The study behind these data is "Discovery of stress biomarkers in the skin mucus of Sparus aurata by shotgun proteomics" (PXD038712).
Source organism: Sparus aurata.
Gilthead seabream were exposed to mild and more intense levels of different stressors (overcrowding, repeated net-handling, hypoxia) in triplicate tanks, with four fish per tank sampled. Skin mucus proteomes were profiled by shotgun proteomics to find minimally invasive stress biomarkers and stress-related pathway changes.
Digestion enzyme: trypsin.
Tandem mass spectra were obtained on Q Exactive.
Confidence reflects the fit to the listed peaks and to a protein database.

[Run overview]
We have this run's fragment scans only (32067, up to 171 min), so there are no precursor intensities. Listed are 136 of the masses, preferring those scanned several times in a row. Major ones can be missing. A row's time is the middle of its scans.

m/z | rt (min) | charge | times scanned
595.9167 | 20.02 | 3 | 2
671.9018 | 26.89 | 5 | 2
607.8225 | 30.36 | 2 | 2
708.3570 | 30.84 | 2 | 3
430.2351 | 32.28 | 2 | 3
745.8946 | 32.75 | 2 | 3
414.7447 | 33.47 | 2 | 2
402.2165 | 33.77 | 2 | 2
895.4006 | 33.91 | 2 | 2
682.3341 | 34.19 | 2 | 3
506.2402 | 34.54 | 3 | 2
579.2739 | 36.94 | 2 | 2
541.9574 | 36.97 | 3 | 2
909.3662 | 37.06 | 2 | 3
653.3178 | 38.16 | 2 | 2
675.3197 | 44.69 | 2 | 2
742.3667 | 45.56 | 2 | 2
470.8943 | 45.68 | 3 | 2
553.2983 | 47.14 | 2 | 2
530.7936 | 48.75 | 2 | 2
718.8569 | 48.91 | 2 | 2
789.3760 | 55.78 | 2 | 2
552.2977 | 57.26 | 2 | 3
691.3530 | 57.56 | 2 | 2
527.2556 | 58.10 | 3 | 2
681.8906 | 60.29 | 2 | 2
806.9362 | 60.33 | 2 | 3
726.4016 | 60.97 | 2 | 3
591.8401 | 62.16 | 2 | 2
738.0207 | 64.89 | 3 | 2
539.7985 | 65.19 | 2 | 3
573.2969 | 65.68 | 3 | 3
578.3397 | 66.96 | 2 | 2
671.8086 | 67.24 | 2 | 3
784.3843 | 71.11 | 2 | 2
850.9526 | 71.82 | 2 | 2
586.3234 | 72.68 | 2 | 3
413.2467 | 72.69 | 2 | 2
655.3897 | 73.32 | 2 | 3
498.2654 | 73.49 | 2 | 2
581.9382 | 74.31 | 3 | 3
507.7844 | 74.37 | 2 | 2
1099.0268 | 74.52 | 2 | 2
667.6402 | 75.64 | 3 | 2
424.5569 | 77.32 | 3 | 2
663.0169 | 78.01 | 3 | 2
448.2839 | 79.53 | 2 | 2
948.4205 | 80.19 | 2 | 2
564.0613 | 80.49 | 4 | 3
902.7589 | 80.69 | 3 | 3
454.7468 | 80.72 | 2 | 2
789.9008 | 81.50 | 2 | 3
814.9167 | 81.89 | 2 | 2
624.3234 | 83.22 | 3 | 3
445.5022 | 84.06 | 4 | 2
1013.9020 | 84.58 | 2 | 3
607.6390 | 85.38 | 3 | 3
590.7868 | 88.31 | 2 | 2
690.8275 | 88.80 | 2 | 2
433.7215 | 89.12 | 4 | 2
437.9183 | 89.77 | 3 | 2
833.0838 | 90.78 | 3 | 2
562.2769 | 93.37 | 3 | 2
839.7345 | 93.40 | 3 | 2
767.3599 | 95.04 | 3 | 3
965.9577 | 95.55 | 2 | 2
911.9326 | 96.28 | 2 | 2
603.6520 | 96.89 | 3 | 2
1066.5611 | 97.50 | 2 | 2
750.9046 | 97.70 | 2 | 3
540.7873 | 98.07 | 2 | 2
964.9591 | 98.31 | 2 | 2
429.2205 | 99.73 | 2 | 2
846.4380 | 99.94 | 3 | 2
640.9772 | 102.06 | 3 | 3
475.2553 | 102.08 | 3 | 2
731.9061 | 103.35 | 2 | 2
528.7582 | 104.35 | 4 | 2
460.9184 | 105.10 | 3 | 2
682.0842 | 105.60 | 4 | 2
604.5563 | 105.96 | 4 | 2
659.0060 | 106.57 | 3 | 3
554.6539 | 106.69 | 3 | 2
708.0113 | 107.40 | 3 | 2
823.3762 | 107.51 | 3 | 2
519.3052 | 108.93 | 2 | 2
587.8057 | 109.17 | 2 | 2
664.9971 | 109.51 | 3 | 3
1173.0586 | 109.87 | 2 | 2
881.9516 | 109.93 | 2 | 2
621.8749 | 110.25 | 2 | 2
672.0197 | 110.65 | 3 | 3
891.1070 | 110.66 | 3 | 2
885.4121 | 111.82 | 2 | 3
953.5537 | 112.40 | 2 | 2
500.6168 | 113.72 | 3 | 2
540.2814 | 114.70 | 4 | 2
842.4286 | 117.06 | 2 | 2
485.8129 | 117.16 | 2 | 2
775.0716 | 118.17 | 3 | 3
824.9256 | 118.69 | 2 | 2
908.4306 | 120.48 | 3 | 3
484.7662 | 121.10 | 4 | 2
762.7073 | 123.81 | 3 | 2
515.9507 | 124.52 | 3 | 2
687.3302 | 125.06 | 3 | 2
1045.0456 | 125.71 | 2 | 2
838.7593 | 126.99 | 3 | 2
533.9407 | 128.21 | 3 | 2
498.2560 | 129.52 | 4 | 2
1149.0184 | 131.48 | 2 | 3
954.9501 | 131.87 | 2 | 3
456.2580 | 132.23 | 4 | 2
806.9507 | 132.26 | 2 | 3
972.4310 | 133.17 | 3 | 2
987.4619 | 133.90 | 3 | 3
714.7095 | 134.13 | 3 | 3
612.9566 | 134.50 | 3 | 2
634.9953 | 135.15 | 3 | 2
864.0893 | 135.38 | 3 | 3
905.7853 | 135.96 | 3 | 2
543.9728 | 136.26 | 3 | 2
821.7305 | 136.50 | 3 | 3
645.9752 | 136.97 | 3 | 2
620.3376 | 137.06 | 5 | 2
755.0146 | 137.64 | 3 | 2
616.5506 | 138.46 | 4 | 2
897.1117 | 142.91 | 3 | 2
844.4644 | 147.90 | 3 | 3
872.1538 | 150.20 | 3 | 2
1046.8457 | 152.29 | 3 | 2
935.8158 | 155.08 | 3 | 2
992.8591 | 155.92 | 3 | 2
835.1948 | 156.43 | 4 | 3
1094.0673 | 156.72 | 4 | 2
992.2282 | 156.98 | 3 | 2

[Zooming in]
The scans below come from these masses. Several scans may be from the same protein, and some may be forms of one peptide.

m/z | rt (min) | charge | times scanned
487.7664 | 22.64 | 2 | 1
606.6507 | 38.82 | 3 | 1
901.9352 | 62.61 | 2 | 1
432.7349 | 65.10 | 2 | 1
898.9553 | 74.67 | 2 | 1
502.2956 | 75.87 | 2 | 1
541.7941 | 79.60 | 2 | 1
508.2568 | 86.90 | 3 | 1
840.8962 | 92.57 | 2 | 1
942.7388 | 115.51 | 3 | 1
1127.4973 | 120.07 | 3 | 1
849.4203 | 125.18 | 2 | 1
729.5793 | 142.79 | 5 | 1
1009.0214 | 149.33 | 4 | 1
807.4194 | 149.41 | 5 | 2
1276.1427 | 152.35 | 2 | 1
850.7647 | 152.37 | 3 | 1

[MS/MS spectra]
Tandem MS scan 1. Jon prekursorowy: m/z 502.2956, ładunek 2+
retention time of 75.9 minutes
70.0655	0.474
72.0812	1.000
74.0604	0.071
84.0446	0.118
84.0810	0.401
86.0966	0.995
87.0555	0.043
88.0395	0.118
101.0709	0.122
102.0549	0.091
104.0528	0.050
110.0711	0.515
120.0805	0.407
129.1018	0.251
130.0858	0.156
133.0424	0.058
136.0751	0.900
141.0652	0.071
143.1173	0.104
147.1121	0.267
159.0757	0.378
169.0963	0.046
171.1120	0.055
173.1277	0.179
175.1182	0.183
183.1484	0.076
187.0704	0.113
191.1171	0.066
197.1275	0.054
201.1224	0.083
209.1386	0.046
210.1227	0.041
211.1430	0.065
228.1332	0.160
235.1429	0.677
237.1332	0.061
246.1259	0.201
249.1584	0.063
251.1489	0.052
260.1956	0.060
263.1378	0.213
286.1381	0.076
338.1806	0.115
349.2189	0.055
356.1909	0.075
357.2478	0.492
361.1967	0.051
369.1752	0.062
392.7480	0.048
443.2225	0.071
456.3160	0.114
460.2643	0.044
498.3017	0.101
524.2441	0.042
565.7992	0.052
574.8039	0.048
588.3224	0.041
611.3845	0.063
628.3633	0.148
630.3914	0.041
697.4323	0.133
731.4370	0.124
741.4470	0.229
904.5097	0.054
Match: VYLGDVPLK [secure, 99%]
Source protein: Ecm29 proteasome adaptor and scaffold (ECPAS, A0A671YGC5)
Ion assignments: 147.1121 y1 +K, 260.1956 y2 +L, 357.2478 y3 +P, 456.3160 y4 +V, 628.3633 y6 +GD, 741.4470 y7 +L, 904.5097 y8 +Y, 263.1378 b2 +VY, 129.1018 y1-18, 130.0858 y1-17, 235.1429 a2, 143.1173 int LG-28, 171.1120 int LG, 183.1484 int PL-28, 197.1275 int VP, 211.1430 int PL, 286.1381 int LGD, 369.1752 int GDVP, 70.0655 immonium P, 72.0812 immonium V, 84.0810 immonium K-17, 86.0966 immonium L/I, 88.0395 immonium D, 136.0751 immonium Y

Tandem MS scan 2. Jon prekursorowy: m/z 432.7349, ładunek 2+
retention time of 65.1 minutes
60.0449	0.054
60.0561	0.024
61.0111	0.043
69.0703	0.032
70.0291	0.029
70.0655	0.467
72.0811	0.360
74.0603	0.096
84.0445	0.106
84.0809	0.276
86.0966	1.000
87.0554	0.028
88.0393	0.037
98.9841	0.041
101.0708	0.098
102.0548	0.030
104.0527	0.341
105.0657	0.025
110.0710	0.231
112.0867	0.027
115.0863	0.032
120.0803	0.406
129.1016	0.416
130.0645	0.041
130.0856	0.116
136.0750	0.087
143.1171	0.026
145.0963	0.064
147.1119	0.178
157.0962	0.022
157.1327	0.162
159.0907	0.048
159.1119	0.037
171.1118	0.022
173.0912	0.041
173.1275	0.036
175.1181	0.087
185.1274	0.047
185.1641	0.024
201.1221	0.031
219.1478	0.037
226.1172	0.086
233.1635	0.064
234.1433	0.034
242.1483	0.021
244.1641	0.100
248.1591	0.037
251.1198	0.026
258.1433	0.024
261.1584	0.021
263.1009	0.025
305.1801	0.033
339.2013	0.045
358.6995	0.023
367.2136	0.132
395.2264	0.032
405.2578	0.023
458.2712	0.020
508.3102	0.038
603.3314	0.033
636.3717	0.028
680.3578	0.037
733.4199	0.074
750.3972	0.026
Match: MPQLFTK [secure, 99%]
Source protein: Ecm29 proteasome adaptor and scaffold (ECPAS, A0A671YGC5)
Ion assignments: 147.1119 y1 +K, 248.1591 y2 +T, 395.2264 y3 +F, 508.3102 y4 +L, 636.3717 y5 +Q, 733.4199 y6 +P, 367.2136 y6^2+, 129.1016 y1-18, 130.0856 y1-17, 358.6995 y6-17^2+, 226.1172 int PQ, 233.1635 int LF-28, 242.1483 int QL, 261.1584 int LF, 339.2013 int PQL, 70.0655 immonium P, 74.0603 immonium T, 84.0445 immonium Q-17, 84.0809 immonium K-17, 86.0966 immonium L/I, 101.0708 immonium Q, 104.0527 immonium M, 120.0803 immonium F

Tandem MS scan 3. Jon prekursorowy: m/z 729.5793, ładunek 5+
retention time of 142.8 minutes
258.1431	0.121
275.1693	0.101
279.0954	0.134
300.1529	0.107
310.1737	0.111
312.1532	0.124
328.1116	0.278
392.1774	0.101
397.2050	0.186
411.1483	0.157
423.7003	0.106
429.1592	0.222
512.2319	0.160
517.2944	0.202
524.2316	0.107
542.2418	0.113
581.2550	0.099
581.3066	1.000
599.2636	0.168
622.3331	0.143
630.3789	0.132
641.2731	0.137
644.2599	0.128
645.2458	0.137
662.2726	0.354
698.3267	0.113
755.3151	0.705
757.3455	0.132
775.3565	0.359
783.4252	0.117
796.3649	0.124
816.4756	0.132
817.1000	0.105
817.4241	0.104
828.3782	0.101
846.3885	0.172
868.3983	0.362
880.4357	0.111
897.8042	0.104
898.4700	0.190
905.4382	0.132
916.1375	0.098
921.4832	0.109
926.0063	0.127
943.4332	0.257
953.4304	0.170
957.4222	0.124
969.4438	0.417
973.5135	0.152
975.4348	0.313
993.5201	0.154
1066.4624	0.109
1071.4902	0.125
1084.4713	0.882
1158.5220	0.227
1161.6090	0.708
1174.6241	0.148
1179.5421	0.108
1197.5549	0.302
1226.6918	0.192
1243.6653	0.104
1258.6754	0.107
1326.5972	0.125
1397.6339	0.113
Match: ALPDDTIGVANQTPLHMAIAHNHPDVVSVILEQK [probable, 90%]
Source protein: Ankyrin repeat and FYVE domain containing 1 (ANKFY1, A0A671U098)
Ion assignments: 275.1693 y2 +QK, 517.2944 y4 +LE, 630.3789 y5 +I, 816.4756 y7 +SV, 1226.6918 y11, 1174.6241 y21^2+, 783.4252 y21^3+, 817.1000 y22^3+ +T, 897.8042 y24^3+ +NQ, 921.4832 y25^3+ +A, 973.5135 y27^3+ +GV, 397.2050 b4, 512.2319 b5 +D, 258.1431 y2-17

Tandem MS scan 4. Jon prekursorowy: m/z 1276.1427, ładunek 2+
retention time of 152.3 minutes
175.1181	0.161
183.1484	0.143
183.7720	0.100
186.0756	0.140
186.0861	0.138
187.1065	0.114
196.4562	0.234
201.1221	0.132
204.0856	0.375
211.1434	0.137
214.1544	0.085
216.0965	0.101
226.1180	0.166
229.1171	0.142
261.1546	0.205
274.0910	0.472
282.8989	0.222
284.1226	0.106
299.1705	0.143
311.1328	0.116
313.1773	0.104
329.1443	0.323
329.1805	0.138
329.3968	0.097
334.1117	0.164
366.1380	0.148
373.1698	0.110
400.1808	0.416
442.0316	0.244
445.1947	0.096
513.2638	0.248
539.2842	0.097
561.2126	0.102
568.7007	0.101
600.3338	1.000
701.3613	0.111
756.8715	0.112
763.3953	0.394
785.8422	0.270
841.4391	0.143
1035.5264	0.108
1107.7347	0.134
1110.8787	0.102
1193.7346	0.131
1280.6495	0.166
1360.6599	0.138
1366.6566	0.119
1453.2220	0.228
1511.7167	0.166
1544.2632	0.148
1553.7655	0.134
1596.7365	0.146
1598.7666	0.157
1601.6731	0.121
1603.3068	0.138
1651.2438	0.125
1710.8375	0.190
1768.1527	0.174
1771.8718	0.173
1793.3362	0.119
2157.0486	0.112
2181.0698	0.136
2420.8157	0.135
Match: DVNALSQILTDTC(cam)AALTYPLENK selected as M+1 [probable, 90%]
Source protein: Ecm29 proteasome adaptor and scaffold (ECPAS, A0A671YGC5)
Ion assignments: 261.1546 y2 +NK, 600.3338 y5 +PLE, 763.3953 y6 +Y, 1596.7365 y14, 329.1443 b3 +DVN, 400.1808 b4 +A, 513.2638 b5 +L, 841.4391 b8 +SQI, 373.1698 y3-17, 311.1328 b3-18, 187.1065 a2, 299.1705 int NAL, 329.1805 int LSQ

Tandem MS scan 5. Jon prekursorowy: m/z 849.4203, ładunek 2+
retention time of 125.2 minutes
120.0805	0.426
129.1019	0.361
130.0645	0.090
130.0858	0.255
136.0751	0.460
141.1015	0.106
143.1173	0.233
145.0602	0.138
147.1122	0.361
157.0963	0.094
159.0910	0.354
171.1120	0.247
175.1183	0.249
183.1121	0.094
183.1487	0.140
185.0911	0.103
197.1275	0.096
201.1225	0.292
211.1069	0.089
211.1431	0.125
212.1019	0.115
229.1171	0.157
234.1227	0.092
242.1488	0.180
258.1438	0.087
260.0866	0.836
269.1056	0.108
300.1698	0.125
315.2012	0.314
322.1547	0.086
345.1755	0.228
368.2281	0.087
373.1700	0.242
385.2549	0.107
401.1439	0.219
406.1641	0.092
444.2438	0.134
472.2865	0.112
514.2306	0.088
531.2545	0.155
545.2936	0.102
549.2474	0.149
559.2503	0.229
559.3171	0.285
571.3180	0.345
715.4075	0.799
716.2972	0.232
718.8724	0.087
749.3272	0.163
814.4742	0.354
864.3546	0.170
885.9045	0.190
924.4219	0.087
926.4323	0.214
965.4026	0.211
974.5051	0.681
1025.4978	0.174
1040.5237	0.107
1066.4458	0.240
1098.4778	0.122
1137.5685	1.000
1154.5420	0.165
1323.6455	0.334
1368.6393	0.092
Match: no peptide assigned

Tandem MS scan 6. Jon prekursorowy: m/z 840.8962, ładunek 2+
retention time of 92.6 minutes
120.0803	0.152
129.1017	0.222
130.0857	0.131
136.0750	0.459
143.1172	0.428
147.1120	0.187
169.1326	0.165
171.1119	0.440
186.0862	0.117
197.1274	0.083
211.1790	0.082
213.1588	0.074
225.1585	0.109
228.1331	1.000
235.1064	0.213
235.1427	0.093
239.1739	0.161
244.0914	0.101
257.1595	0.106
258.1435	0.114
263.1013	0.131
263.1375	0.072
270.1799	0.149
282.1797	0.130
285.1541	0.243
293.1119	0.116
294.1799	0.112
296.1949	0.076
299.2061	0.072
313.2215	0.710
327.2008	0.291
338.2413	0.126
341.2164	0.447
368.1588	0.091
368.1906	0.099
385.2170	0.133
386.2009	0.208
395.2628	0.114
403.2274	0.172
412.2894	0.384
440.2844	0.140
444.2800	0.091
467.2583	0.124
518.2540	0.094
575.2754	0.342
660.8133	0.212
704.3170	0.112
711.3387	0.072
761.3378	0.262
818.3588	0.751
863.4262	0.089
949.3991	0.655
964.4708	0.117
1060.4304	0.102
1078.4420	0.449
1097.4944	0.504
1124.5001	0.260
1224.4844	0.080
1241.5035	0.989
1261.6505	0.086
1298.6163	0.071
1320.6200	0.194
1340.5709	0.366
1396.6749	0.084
Match: GLGLVYEMGGEGDQQK [secure, 99%]
Source protein: Ecm29 proteasome adaptor and scaffold (ECPAS, A0A671YGC5)
Ion assignments: 147.1120 y1 +K, 403.2274 y3 +QQ, 518.2540 y4 +D, 575.2754 y5 +G, 704.3170 y6 +E, 761.3378 y7 +G, 818.3588 y8 +G, 949.3991 y9 +M, 1078.4420 y10 +E, 1241.5035 y11 +Y, 1340.5709 y12 +V, 171.1119 b2 +GL, 228.1331 b3 +G, 341.2164 b4 +L, 440.2844 b5 +V, 863.4262 b8 +YEM, 129.1017 y1-18, 130.0857 y1-17, 257.1595 y2-18, 258.1435 y2-17, 385.2170 y3-18, 386.2009 y3-17, 1060.4304 y10-18, 1224.4844 y11-17, 143.1172 a2, 313.2215 a4, 412.2894 a5, 213.1588 int LV, 235.1427 int VY-28, 244.0914 int DQ, 263.1375 int VY, 270.1799 int GLV, 293.1119 int YE, 136.0750 immonium Y

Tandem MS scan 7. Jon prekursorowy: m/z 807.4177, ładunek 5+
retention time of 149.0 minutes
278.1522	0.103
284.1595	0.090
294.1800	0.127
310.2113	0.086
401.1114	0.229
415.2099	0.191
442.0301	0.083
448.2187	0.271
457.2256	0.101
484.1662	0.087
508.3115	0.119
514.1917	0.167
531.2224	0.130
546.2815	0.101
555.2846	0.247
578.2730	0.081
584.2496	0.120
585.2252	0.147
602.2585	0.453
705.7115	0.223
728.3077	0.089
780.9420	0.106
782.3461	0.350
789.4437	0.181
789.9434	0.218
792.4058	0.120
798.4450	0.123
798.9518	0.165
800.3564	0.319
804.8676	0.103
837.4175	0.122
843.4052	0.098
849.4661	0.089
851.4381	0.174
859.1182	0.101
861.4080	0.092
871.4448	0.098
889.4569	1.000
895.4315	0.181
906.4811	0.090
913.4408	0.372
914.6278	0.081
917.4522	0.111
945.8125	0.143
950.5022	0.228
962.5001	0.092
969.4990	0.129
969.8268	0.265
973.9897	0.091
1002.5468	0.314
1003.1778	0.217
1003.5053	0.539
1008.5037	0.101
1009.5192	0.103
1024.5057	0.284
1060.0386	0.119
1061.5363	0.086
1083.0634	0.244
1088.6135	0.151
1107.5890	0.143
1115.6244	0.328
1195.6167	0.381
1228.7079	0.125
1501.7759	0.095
Match: QC(cam)ELAPTLLTAMEGKPQPQQDSLMHLLIPTLYHMK [secure, 99%]
Source protein: Ecm29 proteasome adaptor and scaffold (ECPAS, A0A671YGC5)
Ion assignments: 278.1522 y2 +MK, 415.2099 y3 +H, 578.2730 y4 +Y, 792.4058 y6 +TL, 889.4569 y7 +P, 1002.5468 y8 +I, 1115.6244 y9 +L, 1228.7079 y10 +L, 906.4811 y15^2+, 1083.0634 y18^2+ +PQQ, 1195.6167 y20^2+ +PQ, 859.1182 y22^3+ +GK, 945.8125 y24^3+ +ME, 969.4990 y25^3+ +A, 1003.1778 y26^3+ +T, 531.2224 b4, 602.2585 b5 +A, 800.3564 b7 +PT, 913.4408 b8 +L, 871.4448 y7-18, 401.1114 b3-17, 514.1917 b4-17, 584.2496 b5-18, 782.3461 b7-18, 895.4315 b8-18, 969.8268 y25^3+ iso1, 1003.5053 y26^3+ iso1

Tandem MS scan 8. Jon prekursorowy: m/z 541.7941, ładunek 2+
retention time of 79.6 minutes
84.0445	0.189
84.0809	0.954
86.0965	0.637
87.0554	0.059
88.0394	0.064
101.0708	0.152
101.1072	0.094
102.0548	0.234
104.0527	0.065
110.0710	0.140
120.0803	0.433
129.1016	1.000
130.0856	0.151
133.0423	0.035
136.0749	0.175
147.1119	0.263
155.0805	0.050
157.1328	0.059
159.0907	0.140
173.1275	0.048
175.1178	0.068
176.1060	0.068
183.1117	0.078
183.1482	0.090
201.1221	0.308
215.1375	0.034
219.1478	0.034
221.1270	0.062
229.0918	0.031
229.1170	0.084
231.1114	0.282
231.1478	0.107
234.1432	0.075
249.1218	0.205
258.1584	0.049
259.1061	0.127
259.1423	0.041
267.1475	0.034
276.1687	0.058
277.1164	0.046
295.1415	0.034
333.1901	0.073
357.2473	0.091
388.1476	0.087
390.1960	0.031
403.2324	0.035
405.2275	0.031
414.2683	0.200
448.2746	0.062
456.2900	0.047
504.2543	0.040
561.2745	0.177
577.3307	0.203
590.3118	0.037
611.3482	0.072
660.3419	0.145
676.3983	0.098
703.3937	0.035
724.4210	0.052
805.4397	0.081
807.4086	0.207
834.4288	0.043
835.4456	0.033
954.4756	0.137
Match: LEHLQDVTK [uncertain, 45%]; none of these [uncertain, 55%]
Source protein: YqaJ viral recombinase domain-containing protein (A0A671TZM1), if the peptide is right
Ion assignments: 147.1119 y1 +K, 590.3118 y5, 703.3937 y6 +L, 835.4456 b7, 129.1016 y1-18, 130.0856 y1-17, 215.1375 a2, 84.0445 immonium E-18, 84.0809 immonium K-17, 86.0965 immonium L/I, 88.0394 immonium D, 101.0708 immonium Q, 101.1072 immonium K, 102.0548 immonium E, 110.0710 immonium H

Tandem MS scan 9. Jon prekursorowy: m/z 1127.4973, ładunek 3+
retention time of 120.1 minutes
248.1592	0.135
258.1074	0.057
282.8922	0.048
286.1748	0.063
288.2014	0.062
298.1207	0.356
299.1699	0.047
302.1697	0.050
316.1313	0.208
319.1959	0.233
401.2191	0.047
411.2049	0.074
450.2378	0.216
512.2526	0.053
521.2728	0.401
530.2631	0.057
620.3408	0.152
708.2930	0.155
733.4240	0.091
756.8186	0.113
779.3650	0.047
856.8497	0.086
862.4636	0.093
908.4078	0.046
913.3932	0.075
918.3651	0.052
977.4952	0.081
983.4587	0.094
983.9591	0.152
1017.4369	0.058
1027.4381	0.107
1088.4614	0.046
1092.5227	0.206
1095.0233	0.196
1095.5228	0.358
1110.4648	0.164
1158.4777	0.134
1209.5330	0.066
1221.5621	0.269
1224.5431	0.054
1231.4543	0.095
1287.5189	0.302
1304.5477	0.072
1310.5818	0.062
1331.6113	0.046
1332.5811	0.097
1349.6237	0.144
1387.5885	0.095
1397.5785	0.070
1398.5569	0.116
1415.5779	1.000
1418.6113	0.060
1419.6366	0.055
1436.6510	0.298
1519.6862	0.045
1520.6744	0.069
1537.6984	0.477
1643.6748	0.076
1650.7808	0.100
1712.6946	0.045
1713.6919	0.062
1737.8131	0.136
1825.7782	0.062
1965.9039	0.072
Match: ALNSSDSTHNMEQPMSITSQEDDELVAMATK [secure, 99%]
Source protein: Ecm29 proteasome adaptor and scaffold (ECPAS, A0A671YGC5)
Ion assignments: 248.1592 y2 +TK, 319.1959 y3 +A, 450.2378 y4 +M, 521.2728 y5 +A, 620.3408 y6 +V, 733.4240 y7 +L, 862.4636 y8 +E, 977.4952 y9 +D, 1092.5227 y10 +D, 1221.5621 y11 +E, 1349.6237 y12 +Q, 1436.6510 y13 +S, 1537.6984 y14 +T, 1650.7808 y15 +I, 1737.8131 y16 +S, 1965.9039 y18 +PM, 983.4587 y18^2+, 299.1699 b3 +ALN, 913.3932 b9, 1027.4381 b10 +N, 1158.4777 b11 +M, 1287.5189 b12 +E, 1415.5779 b13 +Q, 708.2930 b13^2+, 756.8186 b14^2+ +P, 1643.6748 b15 +M, 302.1697 y3-17, 1331.6113 y12-18, 1332.5811 y12-17, 1419.6366 y13-17, 1519.6862 y14-18, 1520.6744 y14-17, 1397.5785 b13-18, 1398.5569 b13-17, 1712.6946 b16-18, 856.8497 b16-18^2+, 1825.7782 b17-18, 1387.5885 a13, 258.1074 int EQ, 298.1207 int PMS-18, 316.1313 int PMS, 530.2631 int PMSIT, 983.9591 y18^2+ iso1, 1713.6919 b16-18 iso1

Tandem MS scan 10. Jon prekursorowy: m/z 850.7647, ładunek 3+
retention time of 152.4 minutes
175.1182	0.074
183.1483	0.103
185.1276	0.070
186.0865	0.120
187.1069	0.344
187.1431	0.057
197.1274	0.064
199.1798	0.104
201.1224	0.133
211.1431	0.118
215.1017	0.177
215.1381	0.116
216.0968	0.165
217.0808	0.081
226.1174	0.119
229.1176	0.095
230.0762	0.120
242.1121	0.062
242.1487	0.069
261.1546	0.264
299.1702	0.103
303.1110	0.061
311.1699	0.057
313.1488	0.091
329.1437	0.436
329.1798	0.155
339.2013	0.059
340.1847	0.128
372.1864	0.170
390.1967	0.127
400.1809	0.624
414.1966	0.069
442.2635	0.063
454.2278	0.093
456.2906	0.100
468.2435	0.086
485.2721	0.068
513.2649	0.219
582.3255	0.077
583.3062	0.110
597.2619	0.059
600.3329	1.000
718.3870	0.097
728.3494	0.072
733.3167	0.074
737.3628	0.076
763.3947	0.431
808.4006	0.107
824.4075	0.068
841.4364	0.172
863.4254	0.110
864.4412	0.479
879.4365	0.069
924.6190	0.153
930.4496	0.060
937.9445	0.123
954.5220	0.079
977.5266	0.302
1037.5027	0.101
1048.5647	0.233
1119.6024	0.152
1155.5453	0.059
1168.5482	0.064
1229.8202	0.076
Match: DVNALSQILTDTC(cam)AALTYPLENK [secure, 99%]
Source protein: Ecm29 proteasome adaptor and scaffold (ECPAS, A0A671YGC5)
Ion assignments: 261.1546 y2 +NK, 390.1967 y3 +E, 600.3329 y5 +PL, 763.3947 y6 +Y, 864.4412 y7 +T, 977.5266 y8 +L, 1048.5647 y9 +A, 1119.6024 y10 +A, 215.1017 b2 +DV, 329.1437 b3 +N, 400.1809 b4 +A, 513.2649 b5 +L, 728.3494 b7 +SQ, 841.4364 b8 +I, 954.5220 b9 +L, 372.1864 y3-18, 485.2721 y4-18, 582.3255 y5-18, 583.3062 y5-17, 824.4075 b8-17, 187.1069 a2, 183.1483 int PL-28, 185.1276 int AL, 186.0865 int NA, 187.1431 int LT-28, 197.1274 int LT-18, 201.1224 int LS, 211.1431 int PL, 215.1381 int LT, 216.0968 int SQ, 217.0808 int TD, 242.1487 int QI, 299.1702 int NAL, 303.1110 int C(cam)AA, 311.1699 int LSQ-18, 329.1798 int LSQ, 340.1847 int PLE, 442.2635 int LSQI, 454.2278 int PLEN

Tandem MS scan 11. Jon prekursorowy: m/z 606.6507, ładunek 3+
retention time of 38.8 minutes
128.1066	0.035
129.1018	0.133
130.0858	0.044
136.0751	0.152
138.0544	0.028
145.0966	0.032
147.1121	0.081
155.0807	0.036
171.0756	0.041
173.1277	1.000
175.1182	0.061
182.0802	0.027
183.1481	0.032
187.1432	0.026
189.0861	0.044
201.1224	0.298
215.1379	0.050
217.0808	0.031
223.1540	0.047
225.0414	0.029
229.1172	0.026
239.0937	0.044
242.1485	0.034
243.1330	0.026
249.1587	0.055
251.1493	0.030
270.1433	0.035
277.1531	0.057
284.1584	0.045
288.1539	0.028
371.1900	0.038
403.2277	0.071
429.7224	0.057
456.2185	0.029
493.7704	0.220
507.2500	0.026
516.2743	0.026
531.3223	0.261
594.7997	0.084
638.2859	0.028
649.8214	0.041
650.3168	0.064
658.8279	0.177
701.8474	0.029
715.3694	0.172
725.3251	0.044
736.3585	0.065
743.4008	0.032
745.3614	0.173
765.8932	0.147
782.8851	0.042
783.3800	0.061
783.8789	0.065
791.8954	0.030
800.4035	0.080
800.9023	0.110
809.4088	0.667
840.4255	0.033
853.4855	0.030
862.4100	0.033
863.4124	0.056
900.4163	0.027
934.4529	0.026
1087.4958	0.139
Match: SLSTLQSDSRPDLRDK [secure, 99%]
Source protein: Ecm29 proteasome adaptor and scaffold (ECPAS, A0A671YGC5)
Ion assignments: 147.1121 y1 +K, 531.3223 y4 +LRD, 743.4008 y6 +PD, 493.7704 y8^2+ +SR, 594.7997 y10^2+ +SD, 658.8279 y11^2+ +Q, 715.3694 y12^2+ +L, 765.8932 y13^2+ +T, 809.4088 y14^2+ +S, 201.1224 b2 +SL, 288.1539 b3 +S, 129.1018 y1-18, 130.0858 y1-17, 649.8214 y11-18^2+, 650.3168 y11-17^2+, 800.4035 y14-18^2+, 800.9023 y14-17^2+, 270.1433 b3-18, 371.1900 b4-18, 173.1277 a2, 171.0756 int ST-18, 187.1432 int TL-28, 189.0861 int ST, 215.1379 int TL, 229.1172 int DL, 242.1485 int LQ, 456.2185 int DSRP

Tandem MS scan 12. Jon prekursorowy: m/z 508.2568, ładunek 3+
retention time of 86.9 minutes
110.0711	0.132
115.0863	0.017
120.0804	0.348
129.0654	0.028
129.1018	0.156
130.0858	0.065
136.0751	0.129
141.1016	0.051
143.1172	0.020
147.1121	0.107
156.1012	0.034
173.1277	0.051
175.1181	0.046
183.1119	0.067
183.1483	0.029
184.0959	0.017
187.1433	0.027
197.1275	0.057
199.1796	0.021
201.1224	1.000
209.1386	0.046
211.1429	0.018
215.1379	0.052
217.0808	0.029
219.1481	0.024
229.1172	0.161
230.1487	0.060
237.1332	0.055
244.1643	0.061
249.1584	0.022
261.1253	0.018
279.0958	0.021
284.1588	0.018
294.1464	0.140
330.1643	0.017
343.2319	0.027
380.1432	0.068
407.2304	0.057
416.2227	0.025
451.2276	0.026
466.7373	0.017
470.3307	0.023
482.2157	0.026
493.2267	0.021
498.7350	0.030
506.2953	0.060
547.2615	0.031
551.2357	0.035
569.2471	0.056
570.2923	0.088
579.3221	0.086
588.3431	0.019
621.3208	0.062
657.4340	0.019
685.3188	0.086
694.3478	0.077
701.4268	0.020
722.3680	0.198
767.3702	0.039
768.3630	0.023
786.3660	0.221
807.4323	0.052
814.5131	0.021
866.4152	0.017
Match: HVMNSFLDFREK [probable, 90%]
Source protein: N-acyl-aliphatic-L-amino acid amidohydrolase (ACY1, A0A671YCV1)
Ion assignments: 147.1121 y1 +K, 579.3221 y4 +FRE, 694.3478 y5 +D, 807.4323 y6 +L, 237.1332 b2 +HV, 482.2157 b4 +MN, 569.2471 b5 +S, 129.1018 y1-18, 130.0858 y1-17, 551.2357 b5-18, 209.1386 a2, 110.0711 immonium H, 120.0804 immonium F

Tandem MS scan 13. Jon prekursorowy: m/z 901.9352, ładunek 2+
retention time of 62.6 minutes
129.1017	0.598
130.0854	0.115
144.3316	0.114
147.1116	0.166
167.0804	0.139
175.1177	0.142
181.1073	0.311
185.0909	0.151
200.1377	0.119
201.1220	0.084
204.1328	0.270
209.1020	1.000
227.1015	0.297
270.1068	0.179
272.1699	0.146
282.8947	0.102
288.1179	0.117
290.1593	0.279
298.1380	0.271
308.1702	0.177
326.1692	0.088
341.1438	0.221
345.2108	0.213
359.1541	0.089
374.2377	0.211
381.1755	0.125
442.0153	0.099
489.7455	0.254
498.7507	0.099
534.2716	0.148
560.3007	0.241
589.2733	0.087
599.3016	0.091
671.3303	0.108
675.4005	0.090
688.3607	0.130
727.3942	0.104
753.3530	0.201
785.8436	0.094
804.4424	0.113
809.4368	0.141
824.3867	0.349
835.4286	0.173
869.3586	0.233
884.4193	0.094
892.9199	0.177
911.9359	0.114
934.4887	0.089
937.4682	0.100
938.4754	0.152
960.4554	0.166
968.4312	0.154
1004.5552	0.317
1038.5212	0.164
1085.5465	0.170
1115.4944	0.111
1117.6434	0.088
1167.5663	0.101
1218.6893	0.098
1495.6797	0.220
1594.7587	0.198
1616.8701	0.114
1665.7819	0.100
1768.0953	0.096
Match: HAVSDETEVFQGEGLGK [secure, 99%]
Source protein: Ecm29 proteasome adaptor and scaffold (ECPAS, A0A671YGC5)
Ion assignments: 147.1116 y1 +K, 204.1328 y2 +G, 374.2377 y4 +GL, 560.3007 y6 +GE, 688.3607 y7 +Q, 835.4286 y8 +F, 934.4887 y9 +V, 1495.6797 y14, 1594.7587 y15 +V, 1665.7819 y16 +A, 209.1020 b2 +HA, 308.1702 b3 +V, 869.3586 b8, 968.4312 b9 +V, 1115.4944 b10 +F, 129.1017 y1-18, 130.0854 y1-17, 671.3303 y7-17, 824.3867 y16-18^2+, 290.1593 b3-18, 181.1073 a2, 892.9199 prec-18^2+

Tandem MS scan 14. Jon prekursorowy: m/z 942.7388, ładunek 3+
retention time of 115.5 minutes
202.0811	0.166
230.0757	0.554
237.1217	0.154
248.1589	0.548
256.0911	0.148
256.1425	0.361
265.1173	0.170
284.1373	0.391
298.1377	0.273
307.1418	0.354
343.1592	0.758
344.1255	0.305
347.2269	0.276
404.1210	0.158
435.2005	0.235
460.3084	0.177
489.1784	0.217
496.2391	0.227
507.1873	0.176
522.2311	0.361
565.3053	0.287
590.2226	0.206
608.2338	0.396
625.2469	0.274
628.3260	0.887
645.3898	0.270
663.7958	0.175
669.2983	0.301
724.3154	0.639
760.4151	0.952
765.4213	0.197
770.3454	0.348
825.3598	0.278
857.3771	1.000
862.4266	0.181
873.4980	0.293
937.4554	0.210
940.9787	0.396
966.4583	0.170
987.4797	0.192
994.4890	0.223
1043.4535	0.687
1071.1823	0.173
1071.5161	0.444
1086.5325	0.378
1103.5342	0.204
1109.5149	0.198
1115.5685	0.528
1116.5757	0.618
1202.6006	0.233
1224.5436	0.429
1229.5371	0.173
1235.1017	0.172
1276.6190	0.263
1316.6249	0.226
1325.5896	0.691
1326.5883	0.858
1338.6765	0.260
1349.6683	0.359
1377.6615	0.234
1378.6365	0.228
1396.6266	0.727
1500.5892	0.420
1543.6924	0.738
Match: HMNQNVTSTEENDPWWSTFSGAC(cam)K [secure, 99%]
Source protein: N-acyl-aliphatic-L-amino acid amidohydrolase (ACY1, A0A671YCV1)
Ion assignments: 307.1418 y2 +C(cam)K, 435.2005 y4 +GA, 522.2311 y5 +S, 669.2983 y6 +F, 770.3454 y7 +T, 857.3771 y8 +S, 1043.4535 y9 +W, 1229.5371 y10 +W, 1326.5883 y11 +P, 663.7958 y11^2+, 625.2469 b5, 724.3154 b6 +V, 825.3598 b7 +T, 1500.5892 b13

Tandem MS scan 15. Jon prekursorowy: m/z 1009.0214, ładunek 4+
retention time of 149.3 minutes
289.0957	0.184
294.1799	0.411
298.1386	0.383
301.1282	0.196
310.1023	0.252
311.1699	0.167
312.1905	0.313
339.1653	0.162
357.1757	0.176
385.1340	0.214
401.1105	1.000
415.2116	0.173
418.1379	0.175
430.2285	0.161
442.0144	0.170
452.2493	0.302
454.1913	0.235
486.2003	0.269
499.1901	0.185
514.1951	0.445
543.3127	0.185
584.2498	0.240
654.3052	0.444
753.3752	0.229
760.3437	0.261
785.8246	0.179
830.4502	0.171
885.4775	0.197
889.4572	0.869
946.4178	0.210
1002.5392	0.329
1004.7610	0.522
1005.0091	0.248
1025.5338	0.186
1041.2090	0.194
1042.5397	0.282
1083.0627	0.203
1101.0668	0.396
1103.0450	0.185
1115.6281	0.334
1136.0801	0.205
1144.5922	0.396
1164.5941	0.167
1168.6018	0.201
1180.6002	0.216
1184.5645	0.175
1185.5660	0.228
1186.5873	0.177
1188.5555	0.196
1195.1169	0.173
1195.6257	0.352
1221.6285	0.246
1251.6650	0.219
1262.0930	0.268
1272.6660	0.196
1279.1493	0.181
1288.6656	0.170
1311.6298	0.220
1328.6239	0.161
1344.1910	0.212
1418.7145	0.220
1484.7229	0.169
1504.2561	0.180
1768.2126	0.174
The same neutral mass as scan 7, in a different charge state and at about the same time. Shared peaks include that scan's y3, y7, y8, y9, y18^2+ and y20^2+.
Match: QC(cam)ELAPTLLTAMEGKPQPQQDSLMHLLIPTLYHMK [probable, 90%]
Source protein: Ecm29 proteasome adaptor and scaffold (ECPAS, A0A671YGC5)
Ion assignments: 415.2116 y3 +HMK, 889.4572 y7, 1002.5392 y8 +I, 1115.6281 y9 +L, 1083.0627 y18^2+, 1195.6257 y20^2+ +PQ, 1504.2561 y26^2+, 1144.5922 y30^3+, 289.0957 b2 +QC(cam), 418.1379 b3 +E, 1025.5338 y17-18^2+, 1344.1910 y23-17^2+, 401.1105 b3-17, 514.1951 b4-17, 584.2498 b5-18, 1180.6002 b11-18, 1311.6298 b12-18, 1103.0450 b20-17^2+, 1004.7610 prec-17^4+, 294.1799 int PTL-18, 312.1905 int PTL, 1005.0091 prec-17^4+ iso1

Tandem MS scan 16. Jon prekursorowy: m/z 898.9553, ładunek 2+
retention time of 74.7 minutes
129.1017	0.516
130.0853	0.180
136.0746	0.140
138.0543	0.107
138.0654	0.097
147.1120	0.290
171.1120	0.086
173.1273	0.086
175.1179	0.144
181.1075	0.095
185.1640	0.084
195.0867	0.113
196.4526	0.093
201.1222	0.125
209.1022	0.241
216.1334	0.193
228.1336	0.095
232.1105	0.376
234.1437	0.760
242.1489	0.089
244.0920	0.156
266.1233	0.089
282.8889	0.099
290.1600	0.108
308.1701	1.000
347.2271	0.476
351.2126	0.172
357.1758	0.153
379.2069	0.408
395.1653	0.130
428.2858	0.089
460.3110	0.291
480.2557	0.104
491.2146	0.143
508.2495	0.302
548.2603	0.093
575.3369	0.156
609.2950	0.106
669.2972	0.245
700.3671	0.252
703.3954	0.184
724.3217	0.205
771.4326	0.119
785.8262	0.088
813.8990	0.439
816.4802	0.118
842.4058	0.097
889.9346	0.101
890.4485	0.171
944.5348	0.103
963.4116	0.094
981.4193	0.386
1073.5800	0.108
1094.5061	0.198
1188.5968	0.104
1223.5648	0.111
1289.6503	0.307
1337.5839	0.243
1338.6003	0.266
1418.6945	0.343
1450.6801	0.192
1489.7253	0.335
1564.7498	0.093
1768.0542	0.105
Match: LGHAETDEQLQDIISK [secure, 99%]
Source protein: Ecm29 proteasome adaptor and scaffold (ECPAS, A0A671YGC5)
Ion assignments: 147.1120 y1 +K, 234.1437 y2 +S, 347.2271 y3 +I, 460.3110 y4 +I, 575.3369 y5 +D, 703.3954 y6 +Q, 816.4802 y7 +L, 944.5348 y8 +Q, 1073.5800 y9 +E, 1188.5968 y10 +D, 1289.6503 y11 +T, 1418.6945 y12 +E, 1489.7253 y13 +A, 813.8990 y14^2+ +H, 842.4058 y15^2+ +G, 171.1120 b2 +LG, 308.1701 b3 +H, 379.2069 b4 +A, 508.2495 b5 +E, 609.2950 b6 +T, 724.3217 b7 +D, 981.4193 b9 +EQ, 491.2146 b9^2+, 1094.5061 b10 +L, 1337.5839 b12 +QD, 669.2972 b12^2+, 1450.6801 b13 +I, 129.1017 y1-18, 130.0853 y1-17, 216.1334 y2-18, 290.1600 b3-18, 963.4116 b9-18, 351.2126 a4, 480.2557 a5, 173.1273 int IS-28, 181.1075 int HA-28, 195.0867 int GH, 201.1222 int IS, 209.1022 int HA, 242.1489 int QL, 244.0920 int QD, 266.1233 int GHA, 357.1758 int LQD, 395.1653 int GHAE

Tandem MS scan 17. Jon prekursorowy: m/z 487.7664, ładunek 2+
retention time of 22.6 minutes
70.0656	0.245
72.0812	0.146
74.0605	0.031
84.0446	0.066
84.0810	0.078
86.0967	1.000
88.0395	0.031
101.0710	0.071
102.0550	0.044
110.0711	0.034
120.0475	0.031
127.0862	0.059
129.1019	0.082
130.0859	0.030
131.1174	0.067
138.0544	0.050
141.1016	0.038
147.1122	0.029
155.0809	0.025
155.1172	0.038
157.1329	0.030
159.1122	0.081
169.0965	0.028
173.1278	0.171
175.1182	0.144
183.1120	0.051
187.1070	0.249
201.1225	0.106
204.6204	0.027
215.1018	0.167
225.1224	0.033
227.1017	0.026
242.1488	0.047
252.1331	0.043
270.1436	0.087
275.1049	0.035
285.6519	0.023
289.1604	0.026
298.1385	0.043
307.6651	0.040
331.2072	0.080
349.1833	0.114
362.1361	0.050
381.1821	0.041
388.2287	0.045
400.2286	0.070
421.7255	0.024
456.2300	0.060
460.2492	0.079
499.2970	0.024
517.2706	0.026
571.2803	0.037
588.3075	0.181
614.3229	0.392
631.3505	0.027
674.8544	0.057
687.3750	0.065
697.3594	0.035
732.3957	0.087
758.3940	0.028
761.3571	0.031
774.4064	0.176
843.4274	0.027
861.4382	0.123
Match: LSSVQEGVR [secure, 99%]
Source protein: Ecm29 proteasome adaptor and scaffold (ECPAS, A0A671YGC5)
Ion assignments: 175.1182 y1 +R, 331.2072 y3 +GV, 460.2492 y4 +E, 588.3075 y5 +Q, 687.3750 y6 +V, 774.4064 y7 +S, 861.4382 y8 +S, 201.1225 b2 +LS, 571.2803 y5-17, 285.6519 y5-18^2+, 843.4274 y8-18, 183.1120 b2-18, 270.1436 b3-18, 173.1278 a2, 159.1122 int SV-28, 169.0965 int SV-18, 187.1070 int SV, 72.0812 immonium V, 84.0446 immonium E-18, 86.0967 immonium L/I, 101.0710 immonium Q, 102.0550 immonium E

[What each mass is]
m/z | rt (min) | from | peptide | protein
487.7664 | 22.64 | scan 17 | LSSVQEGVR | ECPAS
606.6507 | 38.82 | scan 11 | SLSTLQSDSRPDLRDK | ECPAS
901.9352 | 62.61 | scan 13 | HAVSDETEVFQGEGLGK | ECPAS
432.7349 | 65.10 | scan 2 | MPQLFTK | ECPAS
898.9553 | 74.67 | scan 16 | LGHAETDEQLQDIISK | ECPAS
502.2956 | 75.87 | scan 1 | VYLGDVPLK | ECPAS
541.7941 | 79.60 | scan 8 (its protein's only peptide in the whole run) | LEHLQDVTK (only a guess) | YqaJ viral recombinase domain-containing protein (A0A671TZM1), if the peptide is right (rests on one peptide)
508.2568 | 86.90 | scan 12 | HVMNSFLDFREK | ACY1
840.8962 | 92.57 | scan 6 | GLGLVYEMGGEGDQQK | ECPAS
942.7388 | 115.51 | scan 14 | HMNQNVTSTEENDPWWSTFSGAC(cam)K | ACY1
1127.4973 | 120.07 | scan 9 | ALNSSDSTHNMEQPMSITSQEDDELVAMATK | ECPAS
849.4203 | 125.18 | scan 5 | unknown | -
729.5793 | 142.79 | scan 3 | ALPDDTIGVANQTPLHMAIAHNHPDVVSVILEQK | ANKFY1
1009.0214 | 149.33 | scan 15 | QC(cam)ELAPTLLTAMEGKPQPQQDSLMHLLIPTLYHMK | ECPAS
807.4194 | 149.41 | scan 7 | QC(cam)ELAPTLLTAMEGKPQPQQDSLMHLLIPTLYHMK | ECPAS
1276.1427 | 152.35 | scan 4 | DVNALSQILTDTC(cam)AALTYPLENK selected as M+1 | ECPAS
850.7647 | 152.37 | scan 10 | DVNALSQILTDTC(cam)AALTYPLENK | ECPAS

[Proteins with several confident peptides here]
- Scans 1, 2, 4, 6, 7, 9, 10, 11, 13, 15, 16 and 17: 10 peptides of Ecm29 proteasome adaptor and scaffold (ECPAS, A0A671YGC5). These scans cover residues 39-54, 63-71, 131-165, 324-332, 447-453, 784-814, 1026-1041, 1058-1074, 1768-1790 and 1830-1845 of its 1857 residues.
- Scans 12 and 14: 2 peptides of N-acyl-aliphatic-L-amino acid amidohydrolase (ACY1, A0A671YCV1). These scans cover residues 303-314 and 391-414 of its 490 residues.